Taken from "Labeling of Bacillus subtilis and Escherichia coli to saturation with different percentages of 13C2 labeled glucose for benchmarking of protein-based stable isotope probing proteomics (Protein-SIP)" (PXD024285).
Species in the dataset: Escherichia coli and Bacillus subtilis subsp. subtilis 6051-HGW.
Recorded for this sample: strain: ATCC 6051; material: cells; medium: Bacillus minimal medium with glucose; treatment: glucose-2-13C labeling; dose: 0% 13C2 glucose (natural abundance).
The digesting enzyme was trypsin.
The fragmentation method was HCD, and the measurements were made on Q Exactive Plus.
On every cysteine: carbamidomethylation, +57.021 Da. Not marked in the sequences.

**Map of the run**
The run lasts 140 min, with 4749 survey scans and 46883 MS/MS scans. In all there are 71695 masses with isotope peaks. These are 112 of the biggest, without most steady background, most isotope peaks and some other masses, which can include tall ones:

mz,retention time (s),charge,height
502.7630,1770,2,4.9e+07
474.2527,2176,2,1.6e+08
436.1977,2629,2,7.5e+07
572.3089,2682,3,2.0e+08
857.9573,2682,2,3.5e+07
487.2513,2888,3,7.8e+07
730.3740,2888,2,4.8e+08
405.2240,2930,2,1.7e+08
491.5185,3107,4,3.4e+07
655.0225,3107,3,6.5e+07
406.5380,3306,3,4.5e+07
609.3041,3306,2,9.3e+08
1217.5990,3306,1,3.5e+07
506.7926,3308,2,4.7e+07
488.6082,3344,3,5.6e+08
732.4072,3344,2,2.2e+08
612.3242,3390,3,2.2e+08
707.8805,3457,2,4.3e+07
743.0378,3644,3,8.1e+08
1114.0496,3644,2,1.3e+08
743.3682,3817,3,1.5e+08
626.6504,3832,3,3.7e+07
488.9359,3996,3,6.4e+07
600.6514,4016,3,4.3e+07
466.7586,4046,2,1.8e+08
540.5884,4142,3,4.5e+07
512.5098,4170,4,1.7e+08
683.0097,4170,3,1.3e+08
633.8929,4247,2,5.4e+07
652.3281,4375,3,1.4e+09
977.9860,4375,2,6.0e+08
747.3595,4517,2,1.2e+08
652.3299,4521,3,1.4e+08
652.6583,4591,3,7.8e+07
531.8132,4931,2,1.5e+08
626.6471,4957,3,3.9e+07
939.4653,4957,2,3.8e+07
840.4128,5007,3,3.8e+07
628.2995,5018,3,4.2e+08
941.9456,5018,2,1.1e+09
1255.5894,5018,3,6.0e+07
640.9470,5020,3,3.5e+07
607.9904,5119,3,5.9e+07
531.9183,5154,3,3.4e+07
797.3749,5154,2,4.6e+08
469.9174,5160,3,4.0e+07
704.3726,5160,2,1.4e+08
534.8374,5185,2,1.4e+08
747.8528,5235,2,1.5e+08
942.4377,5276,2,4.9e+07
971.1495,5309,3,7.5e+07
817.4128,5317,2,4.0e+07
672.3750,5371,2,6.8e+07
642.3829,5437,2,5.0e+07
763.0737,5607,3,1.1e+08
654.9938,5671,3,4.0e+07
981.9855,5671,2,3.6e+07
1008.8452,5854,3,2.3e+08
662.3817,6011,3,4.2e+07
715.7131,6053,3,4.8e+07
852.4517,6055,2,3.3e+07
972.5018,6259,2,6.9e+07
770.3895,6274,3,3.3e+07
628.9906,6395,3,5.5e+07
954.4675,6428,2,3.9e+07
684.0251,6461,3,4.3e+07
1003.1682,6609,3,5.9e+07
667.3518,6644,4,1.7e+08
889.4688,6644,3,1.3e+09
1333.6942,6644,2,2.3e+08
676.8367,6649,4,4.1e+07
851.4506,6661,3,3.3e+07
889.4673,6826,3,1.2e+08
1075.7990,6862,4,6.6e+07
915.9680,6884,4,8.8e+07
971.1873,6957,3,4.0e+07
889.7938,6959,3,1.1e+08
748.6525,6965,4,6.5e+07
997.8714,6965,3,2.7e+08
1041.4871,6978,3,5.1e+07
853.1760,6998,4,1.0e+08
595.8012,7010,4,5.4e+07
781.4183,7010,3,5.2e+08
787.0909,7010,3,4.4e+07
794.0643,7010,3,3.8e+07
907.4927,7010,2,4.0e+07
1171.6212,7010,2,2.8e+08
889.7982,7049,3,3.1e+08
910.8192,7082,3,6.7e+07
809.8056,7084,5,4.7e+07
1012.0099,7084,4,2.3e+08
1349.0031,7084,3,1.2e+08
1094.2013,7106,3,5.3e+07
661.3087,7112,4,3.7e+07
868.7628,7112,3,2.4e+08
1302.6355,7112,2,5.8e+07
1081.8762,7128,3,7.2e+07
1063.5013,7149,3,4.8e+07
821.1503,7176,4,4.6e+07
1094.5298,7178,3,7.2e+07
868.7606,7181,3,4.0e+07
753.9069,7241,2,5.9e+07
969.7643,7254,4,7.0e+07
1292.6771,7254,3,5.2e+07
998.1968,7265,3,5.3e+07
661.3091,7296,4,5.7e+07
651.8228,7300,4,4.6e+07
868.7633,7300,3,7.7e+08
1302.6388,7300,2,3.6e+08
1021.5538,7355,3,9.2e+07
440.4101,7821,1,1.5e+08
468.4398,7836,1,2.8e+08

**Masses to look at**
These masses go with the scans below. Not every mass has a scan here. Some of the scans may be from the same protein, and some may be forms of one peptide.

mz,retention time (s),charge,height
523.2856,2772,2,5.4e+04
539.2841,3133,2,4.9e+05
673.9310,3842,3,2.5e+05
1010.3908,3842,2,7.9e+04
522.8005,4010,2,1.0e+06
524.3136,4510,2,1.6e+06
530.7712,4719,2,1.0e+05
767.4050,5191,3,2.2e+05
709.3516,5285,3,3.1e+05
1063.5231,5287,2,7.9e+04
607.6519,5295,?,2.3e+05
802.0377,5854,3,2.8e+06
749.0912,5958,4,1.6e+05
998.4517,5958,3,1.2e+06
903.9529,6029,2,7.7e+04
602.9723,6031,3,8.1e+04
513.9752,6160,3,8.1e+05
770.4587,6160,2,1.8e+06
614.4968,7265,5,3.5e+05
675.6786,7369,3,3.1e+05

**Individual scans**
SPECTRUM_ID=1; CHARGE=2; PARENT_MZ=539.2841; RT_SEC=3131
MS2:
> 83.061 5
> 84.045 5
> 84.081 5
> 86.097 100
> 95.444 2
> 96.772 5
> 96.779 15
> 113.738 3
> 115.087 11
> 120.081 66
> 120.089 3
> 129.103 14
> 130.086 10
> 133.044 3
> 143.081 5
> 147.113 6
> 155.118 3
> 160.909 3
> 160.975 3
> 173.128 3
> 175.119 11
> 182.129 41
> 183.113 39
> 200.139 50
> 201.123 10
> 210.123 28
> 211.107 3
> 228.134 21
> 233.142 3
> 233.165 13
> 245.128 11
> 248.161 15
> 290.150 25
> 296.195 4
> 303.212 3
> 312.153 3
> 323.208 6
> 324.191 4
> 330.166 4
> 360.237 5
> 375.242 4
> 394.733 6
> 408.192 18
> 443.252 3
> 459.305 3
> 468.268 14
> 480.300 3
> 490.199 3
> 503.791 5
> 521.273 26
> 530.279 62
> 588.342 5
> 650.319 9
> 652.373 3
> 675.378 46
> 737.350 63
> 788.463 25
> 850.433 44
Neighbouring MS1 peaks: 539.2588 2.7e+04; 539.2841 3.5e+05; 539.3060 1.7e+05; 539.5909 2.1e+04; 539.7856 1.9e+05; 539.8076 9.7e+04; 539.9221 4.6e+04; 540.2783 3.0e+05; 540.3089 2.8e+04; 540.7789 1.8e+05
Peak assignments:
immonium E-H2O	84.045
immonium K-NH3	84.081
immonium L/I	86.097
y1-H2O	129.103
y1-NH3	130.086
immonium C(cam)	133.044
y1	147.113
int IS-CO	173.128
int IS-H2O	183.113
a2	200.139
int IS	201.123
b2-H2O	210.123
b2-NH3	211.107
b2	228.134
y2	248.161
int ISE-H2O	312.153
b3-H2O	323.208
b3-NH3	324.191
int ISE	330.166
y3	408.192
int ISEL	443.252
int SELC	490.199
y4	521.273
precursor-H2O^2	530.279
y5	650.319
b6-H2O	652.373
y6	737.350
y7	850.433
Interpretation: QVISELCTK
ID confidence: 0.99
Close rivals: none
From: Cytidine deaminase (cdd, P19079)
Likely also present: AAFLSEVGKR/2 at m/z 539.31, with b2 143.081, y1 175.119, b3 290.150, y2 303.212, y3 360.237, y4 459.305, y6 675.378, y7 788.463

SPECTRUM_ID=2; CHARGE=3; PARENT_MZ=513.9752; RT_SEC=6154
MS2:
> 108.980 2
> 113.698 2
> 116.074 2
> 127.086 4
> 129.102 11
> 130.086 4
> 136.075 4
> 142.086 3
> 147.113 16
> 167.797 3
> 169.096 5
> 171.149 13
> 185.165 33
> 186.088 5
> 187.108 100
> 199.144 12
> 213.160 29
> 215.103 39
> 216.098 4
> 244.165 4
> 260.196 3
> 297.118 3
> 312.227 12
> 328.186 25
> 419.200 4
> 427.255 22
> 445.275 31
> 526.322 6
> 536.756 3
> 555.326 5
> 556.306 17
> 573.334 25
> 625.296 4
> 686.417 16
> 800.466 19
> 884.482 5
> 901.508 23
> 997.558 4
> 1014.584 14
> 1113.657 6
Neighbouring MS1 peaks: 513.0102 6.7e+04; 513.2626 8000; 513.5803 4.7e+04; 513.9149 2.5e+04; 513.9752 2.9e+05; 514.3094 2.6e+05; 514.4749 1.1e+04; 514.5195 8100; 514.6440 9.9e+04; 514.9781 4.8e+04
Peak assignments:
y1-H2O	129.102
y1-NH3	130.086
y1	147.113
int VV-CO	171.149
int VI-CO	185.165
int QG	186.088
a2	187.108
int VV	199.144
int VI	213.160
b2	215.103
int TN	216.098
y2	260.196
int VIV	312.227
b3	328.186
b4	427.255
y4	445.275
b5	526.322
y5-NH3	556.306
y5	573.334
y6	686.417
y7	800.466
y8-NH3	884.482
y8	901.508
y9-NH3	997.558
y9	1014.584
y10	1113.657
Interpretation: DVIVVLTNLQGQIK
ID confidence: 0.99
Close rivals: none
From: Cytidine deaminase (cdd, P19079)

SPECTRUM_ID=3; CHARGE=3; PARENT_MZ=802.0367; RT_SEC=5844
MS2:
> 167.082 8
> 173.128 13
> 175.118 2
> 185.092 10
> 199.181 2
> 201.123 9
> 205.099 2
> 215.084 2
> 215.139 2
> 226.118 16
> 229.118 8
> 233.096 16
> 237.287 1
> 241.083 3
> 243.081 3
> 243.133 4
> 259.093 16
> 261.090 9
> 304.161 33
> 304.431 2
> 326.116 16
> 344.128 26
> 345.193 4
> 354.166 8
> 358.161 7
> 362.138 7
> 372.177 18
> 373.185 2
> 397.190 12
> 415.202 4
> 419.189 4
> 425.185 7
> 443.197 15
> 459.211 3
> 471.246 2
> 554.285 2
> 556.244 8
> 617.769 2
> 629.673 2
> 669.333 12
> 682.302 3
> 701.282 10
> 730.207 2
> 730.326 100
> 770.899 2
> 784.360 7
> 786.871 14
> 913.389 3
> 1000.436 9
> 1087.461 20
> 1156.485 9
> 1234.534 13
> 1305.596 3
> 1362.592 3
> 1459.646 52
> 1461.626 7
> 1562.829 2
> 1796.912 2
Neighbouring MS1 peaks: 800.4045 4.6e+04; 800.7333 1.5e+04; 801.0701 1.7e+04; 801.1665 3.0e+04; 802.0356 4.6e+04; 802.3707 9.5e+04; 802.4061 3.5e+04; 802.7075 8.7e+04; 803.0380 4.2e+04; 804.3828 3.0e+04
Peak assignments:
int TV-CO	173.128
y1	175.118
int TV	201.123
int EL-CO	215.139
int PGA	226.118
int VE	229.118
a2	233.096
int EE-H2O	241.083
b2-H2O	243.081
int EL	243.133
int EE	259.093
b2	261.090
y2	304.161
b3-H2O	344.128
int EEL-H2O	354.166
int VEE	358.161
b3	362.138
int EEL	372.177
int PGAF	373.185
y3	419.189
b4-H2O	443.197
int TVEE	459.211
int VEEL	471.246
y4	556.244
y10^2	617.769
y5	669.333
b6-H2O	701.282
y13^2	730.326
y6	784.360
y14^2	786.871
y8	1000.436
y9	1087.461
y10	1234.534
y12	1362.592
y13	1459.646
Interpretation: EMTVEELLPGAFSSEDLHDER
ID confidence: 0.99
Close rivals: none
From: Cytidine deaminase (cdd, P19079)

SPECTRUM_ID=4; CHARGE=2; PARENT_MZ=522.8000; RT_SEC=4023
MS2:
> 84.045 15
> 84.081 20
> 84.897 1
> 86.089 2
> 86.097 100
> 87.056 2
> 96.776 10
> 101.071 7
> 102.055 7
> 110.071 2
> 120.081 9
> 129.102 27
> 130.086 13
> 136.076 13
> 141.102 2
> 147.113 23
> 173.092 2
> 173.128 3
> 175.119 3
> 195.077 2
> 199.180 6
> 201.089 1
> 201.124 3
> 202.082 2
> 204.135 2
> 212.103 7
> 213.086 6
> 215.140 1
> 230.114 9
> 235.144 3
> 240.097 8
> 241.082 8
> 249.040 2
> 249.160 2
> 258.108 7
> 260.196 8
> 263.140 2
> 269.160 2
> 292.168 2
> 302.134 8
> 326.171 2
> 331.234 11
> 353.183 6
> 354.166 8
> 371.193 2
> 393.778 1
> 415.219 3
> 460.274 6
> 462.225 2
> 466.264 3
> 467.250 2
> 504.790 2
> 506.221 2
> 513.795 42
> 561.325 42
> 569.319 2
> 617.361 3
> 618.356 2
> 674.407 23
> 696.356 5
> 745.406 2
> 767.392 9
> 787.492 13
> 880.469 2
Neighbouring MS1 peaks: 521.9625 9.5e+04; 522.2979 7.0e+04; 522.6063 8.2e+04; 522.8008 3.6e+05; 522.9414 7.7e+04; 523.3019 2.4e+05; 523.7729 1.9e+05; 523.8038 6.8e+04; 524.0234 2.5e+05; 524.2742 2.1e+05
Peak assignments:
immonium E-H2O	84.045
immonium K-NH3	84.081
immonium L/I	86.097
a1	101.071
immonium E	102.055
y1-H2O	129.102
y1-NH3	130.086
y1	147.113
int EA-CO	173.092
int EA	201.089
int IT	215.140
a2	230.114
b2-H2O	240.097
b2-NH3	241.082
b2	258.108
y2	260.196
int TEA	302.134
y3	331.234
b3-H2O	353.183
b3-NH3	354.166
b3	371.193
int ITEA	415.219
y4	460.274
b4-H2O	466.264
b4-NH3	467.250
precursor-H2O^2	513.795
y5	561.325
y6	674.407
b6-H2O	696.356
b7-H2O	767.392
y7	787.492
b8-H2O	880.469
Interpretation: QELITEALK
ID confidence: 0.99
Close rivals: none
From: Cytidine deaminase (cdd, P19079)

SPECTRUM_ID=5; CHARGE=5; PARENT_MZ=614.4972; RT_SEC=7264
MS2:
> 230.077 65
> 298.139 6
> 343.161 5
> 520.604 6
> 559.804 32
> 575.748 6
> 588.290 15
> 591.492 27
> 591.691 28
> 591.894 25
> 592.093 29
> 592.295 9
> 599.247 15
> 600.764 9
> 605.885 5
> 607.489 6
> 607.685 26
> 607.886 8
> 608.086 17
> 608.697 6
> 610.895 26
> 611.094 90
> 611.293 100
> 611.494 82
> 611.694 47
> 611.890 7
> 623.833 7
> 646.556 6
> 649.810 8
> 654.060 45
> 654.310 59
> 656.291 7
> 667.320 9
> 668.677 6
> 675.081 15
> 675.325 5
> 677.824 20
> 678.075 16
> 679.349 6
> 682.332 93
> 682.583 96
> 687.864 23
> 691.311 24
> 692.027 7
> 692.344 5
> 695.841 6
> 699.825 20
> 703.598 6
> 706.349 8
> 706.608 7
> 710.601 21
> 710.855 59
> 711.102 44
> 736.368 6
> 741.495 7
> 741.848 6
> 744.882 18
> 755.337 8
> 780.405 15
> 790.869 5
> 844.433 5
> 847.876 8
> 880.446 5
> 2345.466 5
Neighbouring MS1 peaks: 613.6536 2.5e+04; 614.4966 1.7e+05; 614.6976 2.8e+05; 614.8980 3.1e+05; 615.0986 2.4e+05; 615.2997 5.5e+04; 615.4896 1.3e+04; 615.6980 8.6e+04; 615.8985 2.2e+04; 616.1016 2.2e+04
Peak assignments: none made
Interpretation: no confident match

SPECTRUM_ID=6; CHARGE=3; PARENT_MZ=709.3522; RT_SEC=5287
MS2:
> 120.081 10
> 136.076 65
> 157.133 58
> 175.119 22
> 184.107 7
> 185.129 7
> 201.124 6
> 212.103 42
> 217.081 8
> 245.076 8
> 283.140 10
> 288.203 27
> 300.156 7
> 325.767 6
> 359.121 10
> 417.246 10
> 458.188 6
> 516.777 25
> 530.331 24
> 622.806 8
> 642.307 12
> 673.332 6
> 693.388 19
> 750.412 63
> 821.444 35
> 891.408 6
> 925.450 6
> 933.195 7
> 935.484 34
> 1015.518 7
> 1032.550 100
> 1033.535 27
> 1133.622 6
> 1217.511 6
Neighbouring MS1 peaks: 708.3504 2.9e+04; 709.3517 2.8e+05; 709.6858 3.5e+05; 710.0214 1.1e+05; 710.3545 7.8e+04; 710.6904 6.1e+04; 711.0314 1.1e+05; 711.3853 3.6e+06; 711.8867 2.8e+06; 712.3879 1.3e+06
Peak assignments:
immonium Y	136.076
a2	157.133
y1	175.119
int PN-CO	184.107
b2	185.129
int VT	201.124
int PN	212.103
int DE-CO	217.081
int DE	245.076
int PNA	283.140
y2	288.203
b3	300.156
int DEN	359.121
y3	417.246
int DENV	458.188
y9^2	516.777
y4	530.331
b6	642.307
y5	693.388
y6	750.412
y7	821.444
y8	935.484
y9-NH3	1015.518
y9	1032.550
Interpretation: AIDENVTSYTPNAGYLELR
ID confidence: 0.99
Close rivals: none
From: Probable N-acetyl-LL-diaminopimelate aminotransferase (dapX, P16524)

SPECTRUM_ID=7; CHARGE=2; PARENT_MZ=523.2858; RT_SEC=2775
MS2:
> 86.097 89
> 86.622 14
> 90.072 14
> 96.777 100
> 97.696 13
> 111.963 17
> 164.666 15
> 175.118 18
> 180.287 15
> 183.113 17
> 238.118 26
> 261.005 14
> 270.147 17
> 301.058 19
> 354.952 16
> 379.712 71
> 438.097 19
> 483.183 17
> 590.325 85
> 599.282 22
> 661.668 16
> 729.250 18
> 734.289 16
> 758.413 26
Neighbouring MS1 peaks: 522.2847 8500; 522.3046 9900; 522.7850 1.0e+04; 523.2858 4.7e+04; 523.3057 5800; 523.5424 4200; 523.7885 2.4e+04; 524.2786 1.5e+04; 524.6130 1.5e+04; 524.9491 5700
Peak assignments:
immonium L/I	86.097
y1	175.118
b2-H2O	183.113
b3-H2O	270.147
y7^2	379.712
y5	590.325
y7	758.413
Interpretation: LSSPATLNSR
ID confidence: 0.60
Close rivals: none
From: Trypsin (P00761, Sus scrofa), a common contaminant, if the peptide is right

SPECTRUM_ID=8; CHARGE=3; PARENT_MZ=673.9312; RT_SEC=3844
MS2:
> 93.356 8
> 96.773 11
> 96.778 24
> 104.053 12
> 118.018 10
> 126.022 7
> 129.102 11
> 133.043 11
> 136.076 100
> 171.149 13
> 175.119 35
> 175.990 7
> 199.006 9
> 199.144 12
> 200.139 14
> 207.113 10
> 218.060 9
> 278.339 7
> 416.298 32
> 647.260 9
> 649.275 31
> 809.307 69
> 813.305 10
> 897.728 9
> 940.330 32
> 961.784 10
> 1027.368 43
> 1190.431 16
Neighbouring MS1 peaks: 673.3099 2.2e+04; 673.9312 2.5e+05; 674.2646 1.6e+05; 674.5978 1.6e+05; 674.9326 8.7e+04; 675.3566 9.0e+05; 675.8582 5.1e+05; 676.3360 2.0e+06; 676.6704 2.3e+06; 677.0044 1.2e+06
Peak assignments:
immonium M	104.053
immonium C(cam)	133.043
immonium Y	136.076
y1	175.119
b2	218.060
y5	649.275
y6	809.307
b8-NH3	813.305
y7	940.330
y8	1027.368
y9	1190.431
Interpretation: GCNIENAAYSMCNCAER
ID confidence: 0.90
Close rivals: none
From: Cytidine deaminase (cdd, P19079)

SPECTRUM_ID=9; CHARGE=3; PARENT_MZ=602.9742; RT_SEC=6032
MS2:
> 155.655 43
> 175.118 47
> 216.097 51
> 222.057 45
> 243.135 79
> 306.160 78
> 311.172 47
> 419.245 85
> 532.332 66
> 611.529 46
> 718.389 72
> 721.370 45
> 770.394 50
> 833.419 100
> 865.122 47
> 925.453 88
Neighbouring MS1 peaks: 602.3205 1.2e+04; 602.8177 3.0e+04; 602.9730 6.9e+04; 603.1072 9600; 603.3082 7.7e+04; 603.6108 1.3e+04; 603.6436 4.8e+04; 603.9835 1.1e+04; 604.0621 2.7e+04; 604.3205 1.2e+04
Peak assignments:
y1	175.118
int TN	216.097
int LE	243.135
y2	306.160
y3	419.245
y4	532.332
y6	718.389
b8	770.394
y7	833.419
Interpretation: AALEAVTNGFDDALIMR
ID confidence: 0.90
Close rivals: none
From: Probable N-acetyl-LL-diaminopimelate aminotransferase (dapX, P16524)

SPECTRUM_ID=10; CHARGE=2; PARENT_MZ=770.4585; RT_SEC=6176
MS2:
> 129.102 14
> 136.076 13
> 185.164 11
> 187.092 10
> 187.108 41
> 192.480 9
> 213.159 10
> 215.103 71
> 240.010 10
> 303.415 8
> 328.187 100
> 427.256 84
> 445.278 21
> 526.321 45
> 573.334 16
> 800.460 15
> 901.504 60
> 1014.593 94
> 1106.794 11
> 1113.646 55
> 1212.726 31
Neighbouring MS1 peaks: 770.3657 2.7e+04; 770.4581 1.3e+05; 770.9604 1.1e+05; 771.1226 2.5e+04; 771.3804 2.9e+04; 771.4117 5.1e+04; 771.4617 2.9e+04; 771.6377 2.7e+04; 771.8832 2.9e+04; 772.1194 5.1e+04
Same neutral mass as scan 2, in a different charge state and at about the same time. Recurring here: that scan's b4, b5, y4, y5, y7, y8, y9 and y10.
Peak assignments:
y1-H2O	129.102
int VI-CO	185.164
a2	187.108
int VI	213.159
b2	215.103
b3	328.187
b4	427.256
y4	445.278
b5	526.321
y5	573.334
y7	800.460
y8	901.504
y9	1014.593
y10	1113.646
y11	1212.726
Interpretation: DVIVVLTNLQGQIK
ID confidence: 0.99
Close rivals: none
From: Cytidine deaminase (cdd, P19079)

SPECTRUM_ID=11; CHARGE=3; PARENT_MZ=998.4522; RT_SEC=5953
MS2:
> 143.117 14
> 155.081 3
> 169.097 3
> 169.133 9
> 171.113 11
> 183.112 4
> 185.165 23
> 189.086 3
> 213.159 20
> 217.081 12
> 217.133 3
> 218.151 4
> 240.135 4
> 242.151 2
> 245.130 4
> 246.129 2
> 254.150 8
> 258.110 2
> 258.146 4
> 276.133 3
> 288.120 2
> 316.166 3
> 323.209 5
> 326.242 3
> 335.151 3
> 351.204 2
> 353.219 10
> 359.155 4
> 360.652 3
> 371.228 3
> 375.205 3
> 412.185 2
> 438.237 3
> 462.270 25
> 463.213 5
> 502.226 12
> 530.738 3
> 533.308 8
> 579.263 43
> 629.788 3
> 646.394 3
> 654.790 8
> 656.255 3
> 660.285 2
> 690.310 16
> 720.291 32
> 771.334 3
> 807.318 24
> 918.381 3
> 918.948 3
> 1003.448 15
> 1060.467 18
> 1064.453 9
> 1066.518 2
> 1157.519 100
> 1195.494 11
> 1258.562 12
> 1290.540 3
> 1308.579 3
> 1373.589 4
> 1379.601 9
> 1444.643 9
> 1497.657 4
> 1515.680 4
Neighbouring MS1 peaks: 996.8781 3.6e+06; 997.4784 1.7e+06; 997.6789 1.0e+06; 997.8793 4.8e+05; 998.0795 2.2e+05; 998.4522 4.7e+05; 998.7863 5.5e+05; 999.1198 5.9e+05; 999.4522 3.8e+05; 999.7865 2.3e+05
Peak assignments:
a2	143.117
int PG	155.081
b2	171.113
int SE-CO	189.086
int SE	217.081
b3-H2O	240.135
int AVA	242.151
int ML	245.130
int GPV	254.150
int AAD	258.110
b3	258.146
int FQ	276.133
int ADT	288.120
int MLA	316.166
y2	335.151
int PGPV	351.204
int AADT	359.155
y6^2	360.652
int PGPVS	438.237
y4	463.213
y9^2	502.226
y10^2	530.738
y11^2	579.263
y12^2	629.788
b7	660.285
y6	720.291
y7	807.318
b9-H2O	918.381
y9	1003.448
y10	1060.467
b10	1064.453
y11	1157.519
b11	1195.494
y12	1258.562
b12	1308.579
y13	1373.589
b13	1379.601
y14	1444.643
y15-H2O	1497.657
y15	1515.680
Interpretation: AVSEGDTEFQMLAVAADTPGPVSPCGACR
ID confidence: 0.99
Close rivals: none
From: Cytidine deaminase (cdd, P19079)

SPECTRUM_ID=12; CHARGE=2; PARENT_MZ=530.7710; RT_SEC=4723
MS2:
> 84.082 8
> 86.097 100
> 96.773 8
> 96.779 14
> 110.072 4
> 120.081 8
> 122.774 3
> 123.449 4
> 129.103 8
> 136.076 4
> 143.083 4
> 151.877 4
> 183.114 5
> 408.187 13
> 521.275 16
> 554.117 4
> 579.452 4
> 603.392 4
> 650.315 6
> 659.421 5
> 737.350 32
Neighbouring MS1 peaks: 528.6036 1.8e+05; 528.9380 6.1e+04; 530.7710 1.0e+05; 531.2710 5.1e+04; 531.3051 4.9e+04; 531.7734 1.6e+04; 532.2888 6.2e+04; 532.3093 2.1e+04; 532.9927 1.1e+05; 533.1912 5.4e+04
Compared with scan 1, the neutral mass is about 17.03 Da lighter. The peaks in common include that scan's y3, y4, y5 and y6.
Peak assignments:
immonium K-NH3	84.082
immonium L/I	86.097
y1-H2O	129.103
a2	183.114
y3	408.187
y4	521.275
y5	650.315
y6	737.350
Interpretation: [-17.0265]-QVISELCTK
ID confidence: 0.99
Close rivals: none
From: Cytidine deaminase (cdd, P19079)

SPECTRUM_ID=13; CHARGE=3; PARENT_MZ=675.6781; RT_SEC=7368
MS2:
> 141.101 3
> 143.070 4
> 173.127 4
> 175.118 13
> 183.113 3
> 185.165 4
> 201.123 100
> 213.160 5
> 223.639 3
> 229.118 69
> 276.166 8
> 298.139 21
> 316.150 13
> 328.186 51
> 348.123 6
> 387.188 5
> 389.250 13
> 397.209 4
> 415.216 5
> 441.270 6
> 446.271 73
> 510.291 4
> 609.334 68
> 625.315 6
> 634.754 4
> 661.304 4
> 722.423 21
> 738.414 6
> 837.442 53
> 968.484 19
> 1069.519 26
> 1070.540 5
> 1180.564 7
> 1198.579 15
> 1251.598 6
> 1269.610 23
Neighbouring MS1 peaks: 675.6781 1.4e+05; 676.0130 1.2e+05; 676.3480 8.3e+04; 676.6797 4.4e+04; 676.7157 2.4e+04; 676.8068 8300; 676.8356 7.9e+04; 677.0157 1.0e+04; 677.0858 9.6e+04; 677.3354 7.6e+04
Peak assignments:
y1	175.118
int LV-CO	185.165
a2	201.123
int LV	213.160
y4^2	223.639
b2	229.118
y2	276.166
int IDS-H2O	298.139
int IDS	316.150
b3	328.186
int TMD	348.123
int DSIA	387.188
y3	389.250
int VIDS	415.216
b4	441.270
y4	446.271
y5	609.334
b6-H2O	625.315
y6	722.423
y7	837.442
y8	968.484
y10-H2O	1180.564
y10	1198.579
y11-H2O	1251.598
y11	1269.610
Interpretation: DLVIDSIAETMDLYGITR
ID confidence: 0.99
Close rivals: none
From: HTH-type transcriptional repressor GbsR (gbsR, P71015)

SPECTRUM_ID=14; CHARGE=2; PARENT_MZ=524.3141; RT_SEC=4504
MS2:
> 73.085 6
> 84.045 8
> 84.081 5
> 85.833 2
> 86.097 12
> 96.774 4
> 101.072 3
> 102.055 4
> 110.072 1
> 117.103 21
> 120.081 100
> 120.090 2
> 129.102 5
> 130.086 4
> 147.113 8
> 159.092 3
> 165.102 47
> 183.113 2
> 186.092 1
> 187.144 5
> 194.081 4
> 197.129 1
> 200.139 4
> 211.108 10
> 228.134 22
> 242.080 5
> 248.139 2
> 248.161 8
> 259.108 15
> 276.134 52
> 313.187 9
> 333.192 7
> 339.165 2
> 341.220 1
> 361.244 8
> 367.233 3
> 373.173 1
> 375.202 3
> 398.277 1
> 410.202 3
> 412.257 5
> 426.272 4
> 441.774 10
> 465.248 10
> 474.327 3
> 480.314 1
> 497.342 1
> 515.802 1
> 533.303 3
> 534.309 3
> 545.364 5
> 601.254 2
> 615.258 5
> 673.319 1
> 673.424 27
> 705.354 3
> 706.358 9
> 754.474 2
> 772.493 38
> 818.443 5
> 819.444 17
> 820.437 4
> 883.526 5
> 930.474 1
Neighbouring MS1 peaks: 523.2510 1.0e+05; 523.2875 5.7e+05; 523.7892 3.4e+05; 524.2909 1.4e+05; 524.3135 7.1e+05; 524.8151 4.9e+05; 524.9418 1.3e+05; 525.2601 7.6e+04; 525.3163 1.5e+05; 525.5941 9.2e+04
Peak assignments:
immonium Q-NH3	84.045
immonium K-NH3	84.081
immonium L/I	86.097
immonium Q	101.072
immonium F	120.081
y1-H2O	129.102
y1-NH3	130.086
y1	147.113
int QV-CO	200.139
int QV	228.134
a2	248.139
y2	248.161
b2-NH3	259.108
b2	276.134
int GAAL	313.187
y3	361.244
b3	375.202
y9-H2O^2	441.774
y4	474.327
precursor-NH3^2	515.802
y5	545.364
y7	673.424
y8	772.493
y9-NH3	883.526
Interpretation: FQVGAALLTK
ID confidence: 0.99
Close rivals: none
From: Cytidine deaminase (cdd, P19079)

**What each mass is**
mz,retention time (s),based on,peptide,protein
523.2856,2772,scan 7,LSSPATLNSR (uncertain),"Trypsin (P00761) of Sus scrofa, a contaminant, if the peptide is right"
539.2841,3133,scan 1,QVISELCTK,cdd
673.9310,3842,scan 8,GCNIENAAYSMCNCAER,cdd
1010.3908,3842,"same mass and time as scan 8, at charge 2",GCNIENAAYSMCNCAER,cdd
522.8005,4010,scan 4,QELITEALK,cdd
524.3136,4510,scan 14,FQVGAALLTK,cdd
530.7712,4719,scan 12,[-17.0265]-QVISELCTK,cdd
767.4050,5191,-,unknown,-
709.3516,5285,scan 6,AIDENVTSYTPNAGYLELR,dapX
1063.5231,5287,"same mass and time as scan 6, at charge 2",AIDENVTSYTPNAGYLELR,dapX
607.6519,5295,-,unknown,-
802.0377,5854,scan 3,EMTVEELLPGAFSSEDLHDER,cdd
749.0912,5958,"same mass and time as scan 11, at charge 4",AVSEGDTEFQMLAVAADTPGPVSPCGACR,cdd
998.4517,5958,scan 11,AVSEGDTEFQMLAVAADTPGPVSPCGACR,cdd
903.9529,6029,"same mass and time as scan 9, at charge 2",AALEAVTNGFDDALIMR,dapX
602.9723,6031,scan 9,AALEAVTNGFDDALIMR,dapX
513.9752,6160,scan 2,DVIVVLTNLQGQIK,cdd
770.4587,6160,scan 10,DVIVVLTNLQGQIK,cdd
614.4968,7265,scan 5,unknown,-
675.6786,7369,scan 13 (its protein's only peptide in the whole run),DLVIDSIAETMDLYGITR,gbsR (rests on one peptide)

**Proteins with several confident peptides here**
- Scans 1, 2, 3, 4, 8, 10, 11, 12 and 14: 7 peptides of Cytidine deaminase (cdd, P19079). These scans cover residues 4-12, 24-33, 40-56 and 62-134 of its 136 residues.
- Scans 6 and 9: 2 peptides of Probable N-acetyl-LL-diaminopimelate aminotransferase (dapX, P16524). These scans cover residues 53-71 and 271-287 of its 393 residues.